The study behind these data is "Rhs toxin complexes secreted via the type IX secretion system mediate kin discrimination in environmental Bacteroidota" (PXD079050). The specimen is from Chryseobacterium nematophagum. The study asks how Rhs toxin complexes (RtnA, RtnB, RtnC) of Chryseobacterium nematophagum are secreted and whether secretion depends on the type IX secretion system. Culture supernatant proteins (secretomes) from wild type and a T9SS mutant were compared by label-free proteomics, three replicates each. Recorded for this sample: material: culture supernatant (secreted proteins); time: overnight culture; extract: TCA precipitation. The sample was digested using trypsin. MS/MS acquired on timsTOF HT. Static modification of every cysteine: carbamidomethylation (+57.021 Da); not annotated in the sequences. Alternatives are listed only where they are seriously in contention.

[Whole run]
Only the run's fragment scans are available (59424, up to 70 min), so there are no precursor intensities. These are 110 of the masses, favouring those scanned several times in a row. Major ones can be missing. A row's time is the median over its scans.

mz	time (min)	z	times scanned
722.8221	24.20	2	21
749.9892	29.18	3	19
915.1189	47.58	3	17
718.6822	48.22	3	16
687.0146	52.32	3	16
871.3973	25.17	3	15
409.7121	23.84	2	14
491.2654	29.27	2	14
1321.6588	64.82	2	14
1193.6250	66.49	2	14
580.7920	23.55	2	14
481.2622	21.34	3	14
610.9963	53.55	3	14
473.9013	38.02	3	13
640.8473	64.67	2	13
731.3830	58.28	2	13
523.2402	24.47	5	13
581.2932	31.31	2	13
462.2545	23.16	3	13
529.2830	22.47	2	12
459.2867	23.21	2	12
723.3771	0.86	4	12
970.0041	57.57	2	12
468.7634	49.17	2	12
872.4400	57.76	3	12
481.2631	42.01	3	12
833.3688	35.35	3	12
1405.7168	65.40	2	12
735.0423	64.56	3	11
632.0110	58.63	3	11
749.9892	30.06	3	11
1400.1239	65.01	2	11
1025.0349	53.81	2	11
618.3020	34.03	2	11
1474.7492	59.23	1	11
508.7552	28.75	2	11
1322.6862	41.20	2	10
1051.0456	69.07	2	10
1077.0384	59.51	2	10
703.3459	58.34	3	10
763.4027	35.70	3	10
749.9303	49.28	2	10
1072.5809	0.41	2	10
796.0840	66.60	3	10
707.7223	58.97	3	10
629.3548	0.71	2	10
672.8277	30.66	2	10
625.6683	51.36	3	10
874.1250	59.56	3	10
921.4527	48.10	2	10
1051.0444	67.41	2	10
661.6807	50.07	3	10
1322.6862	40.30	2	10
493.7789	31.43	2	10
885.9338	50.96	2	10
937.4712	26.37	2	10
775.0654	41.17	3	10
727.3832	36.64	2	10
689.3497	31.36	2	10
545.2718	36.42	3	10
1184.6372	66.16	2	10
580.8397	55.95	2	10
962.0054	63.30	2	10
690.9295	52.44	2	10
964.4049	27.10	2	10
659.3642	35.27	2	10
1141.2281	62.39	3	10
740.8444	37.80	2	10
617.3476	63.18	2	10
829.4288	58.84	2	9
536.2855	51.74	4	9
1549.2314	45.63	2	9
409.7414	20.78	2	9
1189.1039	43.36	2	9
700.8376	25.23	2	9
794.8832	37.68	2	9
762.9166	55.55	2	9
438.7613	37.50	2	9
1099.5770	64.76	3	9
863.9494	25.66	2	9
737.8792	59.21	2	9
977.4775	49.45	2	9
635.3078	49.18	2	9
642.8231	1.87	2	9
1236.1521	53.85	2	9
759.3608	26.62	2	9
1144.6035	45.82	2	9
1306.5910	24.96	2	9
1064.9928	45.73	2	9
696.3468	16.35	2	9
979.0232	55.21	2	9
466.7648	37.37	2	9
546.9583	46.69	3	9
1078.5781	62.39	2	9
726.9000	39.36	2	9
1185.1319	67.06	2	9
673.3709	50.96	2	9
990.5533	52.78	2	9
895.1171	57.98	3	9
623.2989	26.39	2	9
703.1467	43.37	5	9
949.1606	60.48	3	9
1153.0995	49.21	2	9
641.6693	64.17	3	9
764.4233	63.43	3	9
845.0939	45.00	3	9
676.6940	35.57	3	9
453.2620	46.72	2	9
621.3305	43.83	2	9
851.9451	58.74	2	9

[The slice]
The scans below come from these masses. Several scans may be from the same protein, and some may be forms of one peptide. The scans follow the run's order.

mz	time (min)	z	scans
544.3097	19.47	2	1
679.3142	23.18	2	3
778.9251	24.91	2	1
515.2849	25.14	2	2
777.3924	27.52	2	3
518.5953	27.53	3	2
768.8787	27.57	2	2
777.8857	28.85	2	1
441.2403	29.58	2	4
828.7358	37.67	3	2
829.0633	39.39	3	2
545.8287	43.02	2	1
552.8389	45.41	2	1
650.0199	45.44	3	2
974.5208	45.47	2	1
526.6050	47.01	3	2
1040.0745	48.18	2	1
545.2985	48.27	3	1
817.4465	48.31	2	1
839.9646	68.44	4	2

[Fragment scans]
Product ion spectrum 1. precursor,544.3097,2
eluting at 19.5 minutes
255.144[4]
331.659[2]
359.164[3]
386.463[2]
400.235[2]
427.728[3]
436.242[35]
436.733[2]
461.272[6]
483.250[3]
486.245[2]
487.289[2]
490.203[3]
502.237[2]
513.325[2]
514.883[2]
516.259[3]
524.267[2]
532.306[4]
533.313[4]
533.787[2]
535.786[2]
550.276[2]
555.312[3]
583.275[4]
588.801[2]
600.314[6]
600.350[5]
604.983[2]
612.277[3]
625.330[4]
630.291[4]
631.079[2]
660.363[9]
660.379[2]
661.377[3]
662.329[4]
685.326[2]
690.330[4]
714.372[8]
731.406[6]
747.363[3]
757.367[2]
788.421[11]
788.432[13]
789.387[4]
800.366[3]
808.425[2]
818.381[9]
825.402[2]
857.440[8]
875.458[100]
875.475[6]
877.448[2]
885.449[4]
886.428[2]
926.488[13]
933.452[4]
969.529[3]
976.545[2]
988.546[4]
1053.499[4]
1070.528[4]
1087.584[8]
Marked peaks: 461.27: y4, 532.31: y5, 660.36: y6, 731.41: y7, 788.42: y8, 875.46: y9, 988.55: y10, 714.37: y7-NH3, 857.44: y9-H2O, 825.40: b9-NH3, 535.79: prec-NH3++
Candidates, best first: {"VISGAQAQSVK": "99%"}
Source protein: M48 family peptidase (D1632_01160, A0A3M7LD31)

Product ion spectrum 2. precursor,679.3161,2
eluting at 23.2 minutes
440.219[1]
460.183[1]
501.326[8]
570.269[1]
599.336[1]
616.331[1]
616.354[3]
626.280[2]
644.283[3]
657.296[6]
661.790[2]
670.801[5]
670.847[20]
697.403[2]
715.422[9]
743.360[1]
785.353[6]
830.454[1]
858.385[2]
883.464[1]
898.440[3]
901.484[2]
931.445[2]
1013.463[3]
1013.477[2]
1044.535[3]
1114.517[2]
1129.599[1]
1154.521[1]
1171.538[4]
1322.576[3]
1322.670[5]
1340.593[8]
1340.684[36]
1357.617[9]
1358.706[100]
Marked peaks: 570.27: y4, 657.30: y5, 785.35: y6, 898.44: y7, 1013.46: y8, 1114.52: y9, 1171.54: y10, 460.18: b4, 1154.52: y10-NH3, 670.80: prec-NH3++, 1357.62: prec
Candidates, best first: {"WGTDLQSEHER": "90%"}
Source protein: Asparagine--tRNA ligase (asnS, A0A3M7TF71)

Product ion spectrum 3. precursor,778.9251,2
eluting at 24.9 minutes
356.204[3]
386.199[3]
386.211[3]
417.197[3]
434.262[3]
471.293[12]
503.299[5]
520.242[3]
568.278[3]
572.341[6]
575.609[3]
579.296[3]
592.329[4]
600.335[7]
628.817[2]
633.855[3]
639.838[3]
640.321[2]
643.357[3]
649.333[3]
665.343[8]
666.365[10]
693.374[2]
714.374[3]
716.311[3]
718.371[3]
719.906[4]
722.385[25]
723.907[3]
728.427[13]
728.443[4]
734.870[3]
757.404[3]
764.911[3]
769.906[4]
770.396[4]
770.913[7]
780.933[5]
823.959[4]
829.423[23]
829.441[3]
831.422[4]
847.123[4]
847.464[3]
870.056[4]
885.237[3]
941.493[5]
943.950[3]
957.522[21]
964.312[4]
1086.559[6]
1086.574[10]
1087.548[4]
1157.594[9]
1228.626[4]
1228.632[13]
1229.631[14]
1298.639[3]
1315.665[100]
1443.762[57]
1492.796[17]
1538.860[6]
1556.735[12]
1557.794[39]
Marked peaks: 503.30: y5, 829.42: y7, 957.52: y8, 1086.56: y9, 1157.59: y10, 579.30: y10++, 1228.63: y11, 1315.67: y12, 1443.76: y13, 722.39: y13++, 471.29: b5, 600.34: b6, 728.43: b7, 649.33: y6-NH3, 1298.64: y12-NH3, 356.20: b7-NH3++, 572.34: a6, 1229.63: y11 isotope
Candidates, best first: {"IKSAAEKYYASIGR": "99%"}
Source protein: M48 family peptidase (D1632_01160, A0A3M7LD31)

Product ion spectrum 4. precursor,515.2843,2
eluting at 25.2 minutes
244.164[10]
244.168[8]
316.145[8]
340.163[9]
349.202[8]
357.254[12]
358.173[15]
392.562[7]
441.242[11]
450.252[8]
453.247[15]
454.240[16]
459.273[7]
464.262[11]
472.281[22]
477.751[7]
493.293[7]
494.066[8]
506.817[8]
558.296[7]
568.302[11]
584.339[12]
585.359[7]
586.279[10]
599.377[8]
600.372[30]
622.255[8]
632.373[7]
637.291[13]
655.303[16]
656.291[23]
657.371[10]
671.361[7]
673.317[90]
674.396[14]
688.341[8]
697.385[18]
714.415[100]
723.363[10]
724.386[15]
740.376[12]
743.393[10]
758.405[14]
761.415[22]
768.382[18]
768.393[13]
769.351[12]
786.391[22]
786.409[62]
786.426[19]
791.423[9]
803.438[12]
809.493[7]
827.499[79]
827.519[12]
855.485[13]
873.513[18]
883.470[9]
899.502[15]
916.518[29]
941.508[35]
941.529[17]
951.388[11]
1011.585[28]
Marked peaks: 244.16: y2, 357.25: y3, 472.28: y4, 600.37: y5, 714.42: y6, 827.50: y7, 316.15: b3, 558.30: b5, 673.32: b6, 786.39: b7, 697.39: y6-NH3, 349.20: y6-NH3++, 809.49: y7-H2O, 655.30: b6-H2O, 656.29: b6-NH3, 768.39: b7-H2O, 758.41: a7, 358.17: int. NKD
Candidates, best first: {"SDINKDLPK": "99%"}
Source protein: M48 family peptidase (D1632_01160, A0A3M7LD31)

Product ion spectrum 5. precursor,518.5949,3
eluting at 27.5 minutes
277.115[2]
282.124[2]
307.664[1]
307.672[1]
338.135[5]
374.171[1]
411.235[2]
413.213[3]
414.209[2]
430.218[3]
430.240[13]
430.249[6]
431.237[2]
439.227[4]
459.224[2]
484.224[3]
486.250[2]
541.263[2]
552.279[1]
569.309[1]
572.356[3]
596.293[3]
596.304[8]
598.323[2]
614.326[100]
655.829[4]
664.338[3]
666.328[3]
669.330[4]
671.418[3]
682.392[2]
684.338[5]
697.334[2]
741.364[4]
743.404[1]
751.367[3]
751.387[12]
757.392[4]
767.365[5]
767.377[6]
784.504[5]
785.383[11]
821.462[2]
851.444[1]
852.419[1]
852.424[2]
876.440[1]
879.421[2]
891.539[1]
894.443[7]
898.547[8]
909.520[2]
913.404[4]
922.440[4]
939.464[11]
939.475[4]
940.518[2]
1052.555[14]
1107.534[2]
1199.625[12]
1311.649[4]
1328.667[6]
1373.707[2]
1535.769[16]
Marked peaks: 430.24: y4, 614.33: y6, 307.66: y6++, 751.39: y7, 852.42: y8, 939.46: y9, 1052.56: y10, 1199.63: y11, 1328.67: y12, 413.21: y4-NH3, 596.30: y6-H2O, 1311.65: y12-NH3, 655.83: y12-H2O++, 338.14: b3-NH3, 484.22: b4-H2O, 684.34: b6-H2O, 785.38: b7-H2O, 922.44: b8-H2O, 374.17: int. PEF, 439.23: int. LSTH
Candidates, best first: {"QPEFLSTHPSPGTR": "99%"}
Source protein: M48 family peptidase (D1632_01160, A0A3M7LD31)

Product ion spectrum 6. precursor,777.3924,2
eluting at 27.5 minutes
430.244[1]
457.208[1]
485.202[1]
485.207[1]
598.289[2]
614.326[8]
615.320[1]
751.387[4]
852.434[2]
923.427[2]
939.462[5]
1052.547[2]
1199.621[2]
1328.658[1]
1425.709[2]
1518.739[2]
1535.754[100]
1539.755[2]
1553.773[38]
Same neutral mass as scan 5, in a different charge state and at about the same time. Recurring here: that scan's y4, y6, y7, y8, y9, y10, y11 and y12.
Marked peaks: 430.24: y4, 614.33: y6, 751.39: y7, 852.43: y8, 939.46: y9, 1052.55: y10, 1199.62: y11, 1328.66: y12, 1425.71: y13, 615.32: b5, 485.20: b4-NH3, 598.29: b5-NH3, 923.43: b8-NH3, 1553.77: prec
Candidates, best first: {"QPEFLSTHPSPGTR": "99%"}
Source protein: M48 family peptidase (D1632_01160, A0A3M7LD31)

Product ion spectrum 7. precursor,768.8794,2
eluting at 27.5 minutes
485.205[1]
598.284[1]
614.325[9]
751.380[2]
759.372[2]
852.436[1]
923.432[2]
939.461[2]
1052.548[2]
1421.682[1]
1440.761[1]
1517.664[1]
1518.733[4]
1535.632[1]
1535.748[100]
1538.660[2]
Relative to scan 5, the neutral mass is about 17.02 Da lighter. Recurring here: that scan's y6, y7, y8, y9 and y10.
Marked peaks: 614.33: y6, 751.38: y7, 852.44: y8, 939.46: y9, 1052.55: y10, 485.21: b4, 598.28: b5, 923.43: b8
Candidates, best first: {"[Gln->pyro-Glu]-QPEFLSTHPSPGTR": "90%"}
Source protein: M48 family peptidase (D1632_01160, A0A3M7LD31)

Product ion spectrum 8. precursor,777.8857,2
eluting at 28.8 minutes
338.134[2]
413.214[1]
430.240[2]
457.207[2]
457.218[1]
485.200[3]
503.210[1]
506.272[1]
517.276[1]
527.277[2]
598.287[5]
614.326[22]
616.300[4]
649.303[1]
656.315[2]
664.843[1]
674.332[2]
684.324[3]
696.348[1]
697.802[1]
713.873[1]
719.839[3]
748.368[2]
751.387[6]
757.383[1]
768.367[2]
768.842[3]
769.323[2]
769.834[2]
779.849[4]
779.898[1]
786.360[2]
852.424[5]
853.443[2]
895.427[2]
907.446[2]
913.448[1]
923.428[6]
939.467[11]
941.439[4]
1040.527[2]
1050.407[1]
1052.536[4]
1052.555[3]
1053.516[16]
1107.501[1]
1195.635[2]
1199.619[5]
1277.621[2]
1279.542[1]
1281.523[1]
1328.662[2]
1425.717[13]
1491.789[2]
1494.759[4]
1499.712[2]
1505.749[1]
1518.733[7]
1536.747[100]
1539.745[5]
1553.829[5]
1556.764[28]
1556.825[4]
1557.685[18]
Against scan 6, the neutral mass is about 0.99 Da heavier. Recurring here: that scan's y4, y6, y7, y9, y10, y11, y12 and y13. Moved by the same mass: that scan's b5 to 616.30.
Marked peaks: 430.24: y4, 517.28: y5, 614.33: y6, 751.39: y7, 939.47: y9, 1052.56: y10, 1199.62: y11, 1328.66: y12, 1425.72: y13, 503.21: b4, 616.30: b5, 941.44: b8, 413.21: y4-NH3, 656.32: y12-NH3++, 338.13: b3-H2O, 485.20: b4-H2O, 598.29: b5-H2O, 923.43: b8-H2O, 913.45: a8
Candidates, best first: {"Q[Deamidated]PEFLSTHPSPGTR": "99%"}
Source protein: M48 family peptidase (D1632_01160, A0A3M7LD31)

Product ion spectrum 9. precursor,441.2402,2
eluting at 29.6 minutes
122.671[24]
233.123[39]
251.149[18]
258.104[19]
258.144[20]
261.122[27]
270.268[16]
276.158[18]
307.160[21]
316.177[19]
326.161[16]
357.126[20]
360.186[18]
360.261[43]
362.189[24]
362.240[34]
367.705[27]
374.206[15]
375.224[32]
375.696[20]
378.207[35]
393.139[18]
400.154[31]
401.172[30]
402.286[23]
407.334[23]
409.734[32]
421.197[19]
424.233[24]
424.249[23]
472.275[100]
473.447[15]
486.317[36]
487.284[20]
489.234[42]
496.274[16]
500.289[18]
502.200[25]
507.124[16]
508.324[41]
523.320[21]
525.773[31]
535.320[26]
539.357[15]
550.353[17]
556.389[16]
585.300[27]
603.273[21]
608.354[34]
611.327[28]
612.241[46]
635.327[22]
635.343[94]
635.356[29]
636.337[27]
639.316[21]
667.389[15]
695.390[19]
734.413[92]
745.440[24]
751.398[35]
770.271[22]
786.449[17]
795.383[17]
Marked peaks: 276.16: y2, 375.22: y3, 472.28: y4, 635.34: y5, 734.41: y6, 367.71: y6++, 258.14: y2-H2O, 489.23: int. YPVE
Candidates, best first: {"FVYPVEK": "99%"}
Source protein: Asparagine--tRNA ligase (asnS, A0A3M7TF71)

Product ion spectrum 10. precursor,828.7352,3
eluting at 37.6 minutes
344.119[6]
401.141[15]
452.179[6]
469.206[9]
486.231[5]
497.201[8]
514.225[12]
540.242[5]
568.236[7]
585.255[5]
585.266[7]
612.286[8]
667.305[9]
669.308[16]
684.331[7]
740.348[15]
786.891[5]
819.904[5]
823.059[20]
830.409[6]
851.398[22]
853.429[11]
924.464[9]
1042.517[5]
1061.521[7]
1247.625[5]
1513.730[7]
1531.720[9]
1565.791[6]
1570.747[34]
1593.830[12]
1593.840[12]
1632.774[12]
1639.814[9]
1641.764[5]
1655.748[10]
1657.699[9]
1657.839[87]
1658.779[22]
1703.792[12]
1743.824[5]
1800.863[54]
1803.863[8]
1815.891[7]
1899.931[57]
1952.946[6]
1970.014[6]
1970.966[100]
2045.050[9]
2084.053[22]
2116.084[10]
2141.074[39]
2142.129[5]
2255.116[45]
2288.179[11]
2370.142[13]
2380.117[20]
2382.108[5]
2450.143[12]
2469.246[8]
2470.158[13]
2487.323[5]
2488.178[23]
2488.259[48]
Marked peaks: 612.29: y5, 669.31: y6, 740.35: y7, 853.43: y8, 924.46: y9, 1061.52: y10, 1247.63: y12, 1513.73: y14, 1570.75: y15, 851.40: y16++, 1800.86: y17, 1899.93: y18, 1970.97: y19, 2084.05: y20, 1042.52: y20++, 2141.07: y21, 2255.12: y22, 2370.14: y23, 344.12: b3, 401.14: b4, 514.23: b5, 585.27: b6, 684.33: b7, 1815.89: b18, 1952.95: y19-H2O, 497.20: b5-NH3, 568.24: b6-NH3, 667.31: b7-NH3, 486.23: a5, 823.06: prec-NH3+++
Candidates, best first: {"NDNGLAVVMGHEVSHALAGHGNER": "99%"}
Source protein: M48 family peptidase (D1632_01160, A0A3M7LD31)

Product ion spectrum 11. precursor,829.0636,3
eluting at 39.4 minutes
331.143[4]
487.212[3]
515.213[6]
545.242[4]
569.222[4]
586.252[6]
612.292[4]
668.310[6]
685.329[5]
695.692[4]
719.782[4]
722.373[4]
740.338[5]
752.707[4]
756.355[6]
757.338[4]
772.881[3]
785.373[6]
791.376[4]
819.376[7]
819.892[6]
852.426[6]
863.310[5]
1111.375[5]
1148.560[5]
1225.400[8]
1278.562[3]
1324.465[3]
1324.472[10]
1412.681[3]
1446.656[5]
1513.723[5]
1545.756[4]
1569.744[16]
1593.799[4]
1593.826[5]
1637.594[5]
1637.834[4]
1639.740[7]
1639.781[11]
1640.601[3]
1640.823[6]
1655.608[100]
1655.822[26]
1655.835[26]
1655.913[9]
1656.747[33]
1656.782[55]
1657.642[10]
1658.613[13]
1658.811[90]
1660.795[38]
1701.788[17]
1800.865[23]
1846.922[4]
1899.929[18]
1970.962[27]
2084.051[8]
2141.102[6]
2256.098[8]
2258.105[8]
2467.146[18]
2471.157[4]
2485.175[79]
Relative to scan 10, the neutral mass is about 0.99 Da heavier. Shared peaks include that scan's y5, y7, y14, y17, y18, y19, y20 and y21. Shifted by that mass: scan 10's b5 to 515.21, b6 to 586.25, y22 to 2256.10.
Marked peaks: 612.29: y5, 740.34: y7, 1148.56: y11, 1513.72: y14, 1701.79: y16, 1800.87: y17, 1899.93: y18, 1970.96: y19, 2084.05: y20, 2141.10: y21, 2256.10: y22, 752.71: y22+++, 515.21: b5, 586.25: b6, 569.22: b6-NH3, 2485.18: prec
Candidates, best first: {"NDN[Deamidated]GLAVVMGHEVSHALAGHGNER": "85%"}
Source protein: M48 family peptidase (D1632_01160, A0A3M7LD31)

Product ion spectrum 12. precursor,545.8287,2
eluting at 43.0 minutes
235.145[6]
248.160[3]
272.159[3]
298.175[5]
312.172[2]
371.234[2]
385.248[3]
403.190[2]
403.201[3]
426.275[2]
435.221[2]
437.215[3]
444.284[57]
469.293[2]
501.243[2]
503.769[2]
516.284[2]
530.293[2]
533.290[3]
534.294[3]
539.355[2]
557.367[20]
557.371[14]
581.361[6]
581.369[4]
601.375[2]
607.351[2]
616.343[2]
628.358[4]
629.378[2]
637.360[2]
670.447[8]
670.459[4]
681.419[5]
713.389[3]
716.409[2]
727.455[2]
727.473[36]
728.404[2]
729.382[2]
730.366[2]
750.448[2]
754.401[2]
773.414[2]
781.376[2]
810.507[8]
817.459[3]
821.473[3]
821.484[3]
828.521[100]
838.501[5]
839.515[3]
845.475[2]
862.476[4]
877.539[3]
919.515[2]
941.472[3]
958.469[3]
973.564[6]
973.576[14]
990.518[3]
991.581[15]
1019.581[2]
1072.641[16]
Marked peaks: 248.16: y2, 444.28: y4, 557.37: y5, 670.45: y6, 727.47: y7, 828.52: y8, 991.58: y9, 534.29: b5, 426.28: y4-H2O, 539.36: y5-H2O, 810.51: y8-H2O, 973.58: y9-H2O, 403.20: b4-H2O, 516.28: b5-H2O, 235.15: a2, 272.16: int. TGI, 298.18: int. PVT, 385.25: int. TGIL, 435.22: int. YTGI
Candidates, best first: {"VYTGILPVTK": "99%"}
Source protein: M48 family peptidase (D1632_01160, A0A3M7LD31)

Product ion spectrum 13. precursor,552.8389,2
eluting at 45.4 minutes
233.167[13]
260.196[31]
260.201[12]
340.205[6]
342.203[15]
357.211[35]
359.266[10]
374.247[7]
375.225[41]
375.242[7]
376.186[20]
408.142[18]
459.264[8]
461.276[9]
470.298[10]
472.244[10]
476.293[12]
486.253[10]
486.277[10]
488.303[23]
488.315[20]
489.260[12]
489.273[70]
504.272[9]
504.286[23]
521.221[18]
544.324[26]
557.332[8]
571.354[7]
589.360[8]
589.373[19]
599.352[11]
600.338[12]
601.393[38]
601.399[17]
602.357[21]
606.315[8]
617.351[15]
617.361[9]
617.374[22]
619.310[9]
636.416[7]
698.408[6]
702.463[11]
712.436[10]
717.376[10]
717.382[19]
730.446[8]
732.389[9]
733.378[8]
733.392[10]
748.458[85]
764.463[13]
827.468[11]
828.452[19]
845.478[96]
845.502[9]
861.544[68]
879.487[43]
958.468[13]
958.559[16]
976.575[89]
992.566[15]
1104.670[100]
Marked peaks: 260.20: y2, 375.23: y3, 488.30: y4, 601.39: y5, 748.46: y6, 861.54: y7, 976.58: y8, 357.21: b3, 504.29: b4, 617.36: b5, 730.45: b6, 845.48: b7, 958.56: b8, 470.30: y4-H2O, 486.28: b4-H2O, 599.35: b5-H2O, 600.34: b5-NH3, 712.44: b6-H2O, 827.47: b7-H2O, 828.45: b7-NH3, 589.37: a5, 544.32: prec-NH3++, 1104.67: prec, 342.20: int. LID, 376.19: int. DLF, 489.27: int. DLFL
Candidates, best first: {"KDLFLIDLK": "99%"}
Source protein: Ribosome maturation factor RimP (rimP, A0A3M7LED1)

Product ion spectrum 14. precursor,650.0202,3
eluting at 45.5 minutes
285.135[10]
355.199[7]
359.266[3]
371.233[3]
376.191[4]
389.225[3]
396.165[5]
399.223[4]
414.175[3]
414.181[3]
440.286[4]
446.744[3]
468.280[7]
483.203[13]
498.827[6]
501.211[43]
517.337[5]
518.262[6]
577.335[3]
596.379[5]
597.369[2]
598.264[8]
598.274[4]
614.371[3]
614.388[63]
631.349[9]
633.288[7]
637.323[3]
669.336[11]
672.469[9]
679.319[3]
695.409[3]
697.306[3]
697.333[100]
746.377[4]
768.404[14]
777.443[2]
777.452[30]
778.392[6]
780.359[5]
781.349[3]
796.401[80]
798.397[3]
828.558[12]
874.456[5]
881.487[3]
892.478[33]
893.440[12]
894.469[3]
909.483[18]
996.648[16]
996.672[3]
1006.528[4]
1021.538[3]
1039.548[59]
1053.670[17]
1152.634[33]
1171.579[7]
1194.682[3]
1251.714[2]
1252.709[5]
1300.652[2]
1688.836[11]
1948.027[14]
Marked peaks: 517.34: y4, 614.39: y5, 777.45: y6, 389.23: y6++, 892.48: y7, 446.74: y7++, 1039.55: y8, 1152.63: y9, 285.14: b2, 414.18: b3, 501.21: b4, 598.26: b5, 697.33: b6, 796.40: b7, 909.48: b8, 1171.58: b10, 1688.84: b14, 371.23: y3-H2O, 596.38: y5-H2O, 1021.54: y8-H2O, 396.17: b3-H2O, 483.20: b4-H2O, 679.32: b6-H2O, 778.39: b7-H2O, 669.34: a6, 768.40: a7, 881.49: a8, 1948.03: prec, 355.20: int. PKE, 376.19: int. LFD, 468.28: int. PKEI, 518.26: int. YPKE
Candidates, best first: {"HFESPVVLFDYPKEIK": "99%"}
Source protein: Asparagine--tRNA ligase (asnS, A0A3M7TF71)
Apparently also in the isolation window: NMGPAGVTLVVIK/2 at m/z 649.88, with 359.27: y3, 672.47: y6, 828.56: y8, 996.65: y10, 1053.67: y11

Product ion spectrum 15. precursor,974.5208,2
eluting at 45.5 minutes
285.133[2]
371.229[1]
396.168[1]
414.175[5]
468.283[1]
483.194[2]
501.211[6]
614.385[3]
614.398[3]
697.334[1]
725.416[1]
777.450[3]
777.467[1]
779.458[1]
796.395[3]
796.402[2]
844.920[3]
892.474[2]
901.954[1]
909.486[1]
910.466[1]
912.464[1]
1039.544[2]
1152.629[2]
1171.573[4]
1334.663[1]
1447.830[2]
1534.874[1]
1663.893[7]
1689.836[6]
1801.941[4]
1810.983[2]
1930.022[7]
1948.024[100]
The same neutral mass as scan 14, in a different charge state and at about the same time. Recurring here: scan 14's b7, b8, b10, y5, y6, y7, y8 and y9.
Marked peaks: 614.39: y5, 777.45: y6, 892.47: y7, 1039.54: y8, 1152.63: y9, 1447.83: y12, 1534.87: y13, 1663.89: y14, 1810.98: y15, 285.13: b2, 414.18: b3, 501.21: b4, 697.33: b6, 796.40: b7, 909.49: b8, 1171.57: b10, 1334.66: b11, 844.92: b14++, 1801.94: b15, 371.23: y3-H2O, 396.17: b3-H2O, 483.19: b4-H2O, 1948.02: prec, 468.28: int. PKEI
Candidates, best first: {"HFESPVVLFDYPKEIK": "99%"}
Source protein: Asparagine--tRNA ligase (asnS, A0A3M7TF71)

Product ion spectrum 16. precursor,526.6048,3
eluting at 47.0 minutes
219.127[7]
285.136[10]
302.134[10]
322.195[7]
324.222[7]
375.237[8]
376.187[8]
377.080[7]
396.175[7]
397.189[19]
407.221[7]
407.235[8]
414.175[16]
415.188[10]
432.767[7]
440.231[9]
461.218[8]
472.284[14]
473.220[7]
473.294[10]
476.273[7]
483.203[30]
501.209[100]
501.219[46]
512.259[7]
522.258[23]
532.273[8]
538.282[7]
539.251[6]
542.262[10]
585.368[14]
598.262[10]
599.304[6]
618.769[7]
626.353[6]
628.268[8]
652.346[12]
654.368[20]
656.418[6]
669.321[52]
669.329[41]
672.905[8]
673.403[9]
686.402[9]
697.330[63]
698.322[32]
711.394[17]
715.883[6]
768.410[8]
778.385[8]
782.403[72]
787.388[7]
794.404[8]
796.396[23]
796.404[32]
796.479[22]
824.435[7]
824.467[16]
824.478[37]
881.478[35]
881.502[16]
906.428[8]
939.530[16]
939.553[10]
Relative to scan 15, the neutral mass is about 370.23 Da lighter. The peaks in common include scan 15's b2, b3, b4, b6 and b7. Moved by the same mass: scan 15's y8 to 669.32 (y5 here), y9 to 782.40 (y6 here).
Marked peaks: 407.24: y3, 522.26: y4, 669.32: y5, 782.40: y6, 881.48: y7, 285.14: b2, 414.18: b3, 501.21: b4, 598.26: b5, 697.33: b6, 796.40: b7, 483.20: b4-H2O, 778.39: b7-H2O, 376.19: int. LFD, 539.25: int. LFDY
Candidates, best first: {"HFESPVVLFDYPK": "99%"}
Source protein: Asparagine--tRNA ligase (asnS, A0A3M7TF71)

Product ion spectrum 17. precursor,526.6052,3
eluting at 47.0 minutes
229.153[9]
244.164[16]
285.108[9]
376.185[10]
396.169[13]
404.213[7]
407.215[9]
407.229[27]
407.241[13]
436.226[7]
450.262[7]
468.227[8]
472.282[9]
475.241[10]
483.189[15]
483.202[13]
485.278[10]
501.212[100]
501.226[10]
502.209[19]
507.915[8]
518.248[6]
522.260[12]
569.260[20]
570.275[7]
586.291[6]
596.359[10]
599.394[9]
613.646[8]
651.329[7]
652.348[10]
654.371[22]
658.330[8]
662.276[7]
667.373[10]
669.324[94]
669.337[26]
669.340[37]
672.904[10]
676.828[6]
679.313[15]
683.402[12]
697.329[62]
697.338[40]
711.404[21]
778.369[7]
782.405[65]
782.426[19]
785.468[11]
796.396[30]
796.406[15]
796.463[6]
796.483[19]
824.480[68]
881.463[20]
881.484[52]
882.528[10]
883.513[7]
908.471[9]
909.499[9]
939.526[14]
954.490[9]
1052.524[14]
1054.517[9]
Same precursor as scan 16 and at about the same time. Recurring here: that scan's b4, b6, b7, y3, y4, y5, y6 and y7.
Marked peaks: 244.16: y2, 407.23: y3, 522.26: y4, 669.32: y5, 782.41: y6, 881.48: y7, 501.21: b4, 697.33: b6, 796.40: b7, 909.50: b8, 586.29: b10++, 396.17: b3-H2O, 483.20: b4-H2O, 679.31: b6-H2O, 669.34: a6, 376.19: int. LFD
Candidates, best first: {"HFESPVVLFDYPK": "99%"}
Source protein: Asparagine--tRNA ligase (asnS, A0A3M7TF71)

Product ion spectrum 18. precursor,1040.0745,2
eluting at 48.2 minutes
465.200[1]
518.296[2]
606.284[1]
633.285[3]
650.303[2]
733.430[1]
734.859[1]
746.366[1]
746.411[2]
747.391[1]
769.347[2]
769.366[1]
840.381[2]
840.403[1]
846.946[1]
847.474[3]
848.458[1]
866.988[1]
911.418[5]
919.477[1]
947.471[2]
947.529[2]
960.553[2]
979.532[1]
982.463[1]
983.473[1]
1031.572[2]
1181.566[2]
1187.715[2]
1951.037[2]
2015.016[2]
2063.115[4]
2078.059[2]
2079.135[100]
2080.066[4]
Marked peaks: 518.30: y4, 733.43: y6, 847.47: y7, 960.55: y8, 633.29: b6-H2O, 746.37: b7-H2O, 1031.57: prec-NH3++, 2079.14: prec
Candidates, best first: {"VSYTEAIEILLNSKENKK": "60%"}
Source protein: Asparagine--tRNA ligase (asnS, A0A3M7TF71), if the peptide is right

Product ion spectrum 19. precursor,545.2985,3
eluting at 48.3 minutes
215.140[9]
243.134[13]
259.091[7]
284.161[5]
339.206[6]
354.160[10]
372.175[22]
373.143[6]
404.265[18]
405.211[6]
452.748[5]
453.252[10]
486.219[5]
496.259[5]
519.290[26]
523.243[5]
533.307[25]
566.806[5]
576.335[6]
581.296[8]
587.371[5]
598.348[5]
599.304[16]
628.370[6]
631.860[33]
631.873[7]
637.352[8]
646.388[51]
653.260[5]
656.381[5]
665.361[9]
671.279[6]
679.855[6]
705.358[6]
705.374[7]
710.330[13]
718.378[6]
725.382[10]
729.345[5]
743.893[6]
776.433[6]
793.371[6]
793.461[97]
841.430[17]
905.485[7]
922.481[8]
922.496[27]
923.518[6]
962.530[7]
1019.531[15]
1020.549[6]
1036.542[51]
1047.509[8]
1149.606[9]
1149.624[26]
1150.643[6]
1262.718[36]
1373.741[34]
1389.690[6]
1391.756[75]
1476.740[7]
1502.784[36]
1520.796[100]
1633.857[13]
Marked peaks: 404.27: y3, 533.31: y4, 646.39: y5, 793.46: y6, 922.50: y7, 1036.54: y8, 1149.62: y9, 1262.72: y10, 631.86: y10++, 1391.76: y11, 1520.80: y12, 243.13: b2, 372.18: b3, 598.35: b5, 841.43: b7, 628.37: y5-H2O, 776.43: y6-NH3, 905.49: y7-NH3, 452.75: y7-H2O++, 1019.53: y8-NH3, 566.81: y9-NH3++, 1373.74: y11-H2O, 1502.78: y12-H2O, 354.16: b3-H2O, 215.14: a2, 259.09: int. EE
Candidates, best first: {"IEELLNEFLETRK": "99%"}
Source protein: Ribosome maturation factor RimP (rimP, A0A3M7LED1)

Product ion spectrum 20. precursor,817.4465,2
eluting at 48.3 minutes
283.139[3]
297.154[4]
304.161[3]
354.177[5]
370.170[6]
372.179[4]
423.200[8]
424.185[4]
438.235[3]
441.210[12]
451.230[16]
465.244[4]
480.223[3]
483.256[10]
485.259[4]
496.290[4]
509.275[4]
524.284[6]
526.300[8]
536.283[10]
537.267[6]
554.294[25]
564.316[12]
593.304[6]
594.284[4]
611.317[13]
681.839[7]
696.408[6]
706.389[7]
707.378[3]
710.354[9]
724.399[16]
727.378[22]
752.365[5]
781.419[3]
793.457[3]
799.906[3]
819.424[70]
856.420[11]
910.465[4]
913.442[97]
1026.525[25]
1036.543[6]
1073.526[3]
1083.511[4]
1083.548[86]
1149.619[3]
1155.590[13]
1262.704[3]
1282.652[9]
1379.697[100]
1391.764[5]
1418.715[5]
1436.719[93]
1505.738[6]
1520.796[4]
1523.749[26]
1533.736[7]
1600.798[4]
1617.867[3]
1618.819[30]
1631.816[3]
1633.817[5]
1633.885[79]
The same neutral mass as scan 19, at another charge and at about the same time. Shared peaks include that scan's b3, y6, y8, y9, y10, y11 and y12.
Marked peaks: 793.46: y6, 1036.54: y8, 1149.62: y9, 1262.70: y10, 1391.76: y11, 1520.80: y12, 372.18: b3, 485.26: b4, 1633.89: prec
Candidates, best first: {"IEELLNEFLETRK": "90%"}
Source protein: Ribosome maturation factor RimP (rimP, A0A3M7LED1)

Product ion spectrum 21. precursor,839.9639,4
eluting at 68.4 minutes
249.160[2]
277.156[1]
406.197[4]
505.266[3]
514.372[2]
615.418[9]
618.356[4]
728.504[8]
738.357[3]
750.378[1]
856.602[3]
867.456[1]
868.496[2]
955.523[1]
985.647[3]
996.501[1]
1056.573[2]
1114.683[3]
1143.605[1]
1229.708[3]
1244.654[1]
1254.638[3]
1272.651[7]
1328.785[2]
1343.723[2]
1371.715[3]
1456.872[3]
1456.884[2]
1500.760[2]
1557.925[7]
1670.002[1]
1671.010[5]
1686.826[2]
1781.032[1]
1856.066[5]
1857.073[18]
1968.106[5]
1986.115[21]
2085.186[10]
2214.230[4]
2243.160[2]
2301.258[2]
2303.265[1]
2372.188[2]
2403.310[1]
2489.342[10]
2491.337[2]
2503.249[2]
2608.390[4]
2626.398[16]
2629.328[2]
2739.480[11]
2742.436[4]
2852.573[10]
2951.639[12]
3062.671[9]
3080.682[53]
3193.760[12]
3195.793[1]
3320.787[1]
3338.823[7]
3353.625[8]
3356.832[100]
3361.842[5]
Marked peaks: 514.37: y4, 615.42: y5, 728.50: y6, 856.60: y7, 985.65: y8, 1114.68: y9, 1229.71: y10, 1328.79: y11, 1456.87: y12, 1557.93: y13, 1671.01: y14, 1857.07: y16, 1986.12: y17, 2085.19: y18, 2214.23: y19, 2301.26: y20, 2489.34: y22, 2626.40: y23, 2739.48: y24, 2852.57: y25, 2951.64: y26, 3080.68: y27, 3193.76: y28, 277.16: b2, 406.20: b3, 505.27: b4, 618.36: b5, 868.50: b7, 955.52: b8, 1056.57: b9, 1143.61: b10, 1272.65: b11, 1371.72: b12, 1500.76: b13, 1686.83: b15, 2243.16: b20, 2372.19: b21, 2629.33: b23, 2742.44: b24, 1968.11: y17-H2O, 2608.39: y23-H2O, 3062.67: y27-H2O, 1254.64: b11-H2O, 249.16: a2, 1244.65: a11, 1343.72: a12, 3356.83: prec
Candidates, best first: {"YIEVLLHSTSEVEGELTKVDEEKITLLLR": "99%"}
Source protein: Ribosome maturation factor RimP (rimP, A0A3M7LED1)

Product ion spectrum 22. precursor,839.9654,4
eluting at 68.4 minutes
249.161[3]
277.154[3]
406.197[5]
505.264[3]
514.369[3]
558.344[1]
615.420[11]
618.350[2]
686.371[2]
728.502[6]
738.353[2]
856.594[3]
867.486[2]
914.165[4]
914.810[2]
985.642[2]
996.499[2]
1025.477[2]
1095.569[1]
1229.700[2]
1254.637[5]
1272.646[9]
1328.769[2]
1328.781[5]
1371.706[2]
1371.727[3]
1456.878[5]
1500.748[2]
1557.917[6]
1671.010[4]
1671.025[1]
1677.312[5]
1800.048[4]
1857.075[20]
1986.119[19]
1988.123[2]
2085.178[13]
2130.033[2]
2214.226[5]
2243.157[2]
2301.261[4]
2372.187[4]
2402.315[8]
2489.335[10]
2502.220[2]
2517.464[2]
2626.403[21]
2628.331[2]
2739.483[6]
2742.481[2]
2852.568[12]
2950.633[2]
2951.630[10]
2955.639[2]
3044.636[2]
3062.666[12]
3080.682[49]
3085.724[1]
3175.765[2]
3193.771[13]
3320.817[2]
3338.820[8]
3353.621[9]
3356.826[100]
The same precursor as scan 21 and at about the same time. Shared peaks include scan 21's y20, y22, y23, y24, y25, y26, y27 and y28.
Marked peaks: 514.37: y4, 615.42: y5, 728.50: y6, 856.59: y7, 985.64: y8, 1229.70: y10, 1328.78: y11, 1456.88: y12, 1557.92: y13, 1671.01: y14, 1800.05: y15, 1857.08: y16, 1986.12: y17, 2085.18: y18, 2214.23: y19, 2301.26: y20, 2402.32: y21, 2489.34: y22, 2626.40: y23, 2739.48: y24, 2852.57: y25, 2951.63: y26, 3080.68: y27, 3193.77: y28, 277.15: b2, 406.20: b3, 505.26: b4, 618.35: b5, 1272.65: b11, 1371.71: b12, 686.37: b12++, 1500.75: b13, 2243.16: b20, 2372.19: b21, 914.81: b24+++, 3062.67: y27-H2O, 3175.77: y28-H2O, 1254.64: b11-H2O, 249.16: a2, 3356.83: prec
Candidates, best first: {"YIEVLLHSTSEVEGELTKVDEEKITLLLR": "99%"}
Source protein: Ribosome maturation factor RimP (rimP, A0A3M7LED1)

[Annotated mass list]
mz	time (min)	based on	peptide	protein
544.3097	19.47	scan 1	VISGAQAQSVK	M48 family peptidase (A0A3M7LD31)
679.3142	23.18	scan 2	WGTDLQSEHER	asnS
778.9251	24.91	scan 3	IKSAAEKYYASIGR	M48 family peptidase (A0A3M7LD31)
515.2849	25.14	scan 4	SDINKDLPK	M48 family peptidase (A0A3M7LD31)
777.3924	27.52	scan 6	QPEFLSTHPSPGTR	M48 family peptidase (A0A3M7LD31)
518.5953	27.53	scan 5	QPEFLSTHPSPGTR	M48 family peptidase (A0A3M7LD31)
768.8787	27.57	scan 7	[Gln->pyro-Glu]-QPEFLSTHPSPGTR	M48 family peptidase (A0A3M7LD31)
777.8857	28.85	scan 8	Q[Deamidated]PEFLSTHPSPGTR	M48 family peptidase (A0A3M7LD31)
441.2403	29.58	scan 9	FVYPVEK	asnS
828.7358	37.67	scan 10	NDNGLAVVMGHEVSHALAGHGNER	M48 family peptidase (A0A3M7LD31)
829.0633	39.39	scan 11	NDN[Deamidated]GLAVVMGHEVSHALAGHGNER	M48 family peptidase (A0A3M7LD31)
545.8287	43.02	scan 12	VYTGILPVTK	M48 family peptidase (A0A3M7LD31)
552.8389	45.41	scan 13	KDLFLIDLK	rimP
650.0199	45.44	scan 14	HFESPVVLFDYPKEIK	asnS
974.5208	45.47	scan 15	HFESPVVLFDYPKEIK	asnS
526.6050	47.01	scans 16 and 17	HFESPVVLFDYPK	asnS
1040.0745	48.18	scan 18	VSYTEAIEILLNSKENKK (uncertain)	asnS, if the peptide is right
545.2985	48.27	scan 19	IEELLNEFLETRK	rimP
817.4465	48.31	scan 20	IEELLNEFLETRK	rimP
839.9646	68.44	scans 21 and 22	YIEVLLHSTSEVEGELTKVDEEKITLLLR	rimP

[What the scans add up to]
- Scans 1, 3, 4, 5, 6, 7, 8, 10, 11 and 12: 6 peptides of M48 family peptidase (D1632_01160, A0A3M7LD31). These scans cover residues 56-66, 72-85, 116-149, 233-246 and 248-256 of its 268 residues.
- Scans 2, 9, 14, 15, 16 and 17: 4 peptides of Asparagine--tRNA ligase (asnS, A0A3M7TF71). These scans cover residues 342-359 and 365-380 of its 482 residues. Scan 18 may belong here too.
- Scans 13, 19, 20, 21 and 22: 3 peptides of Ribosome maturation factor RimP (rimP, A0A3M7LED1). These scans cover residues 7-27 and 93-121 of its 155 residues.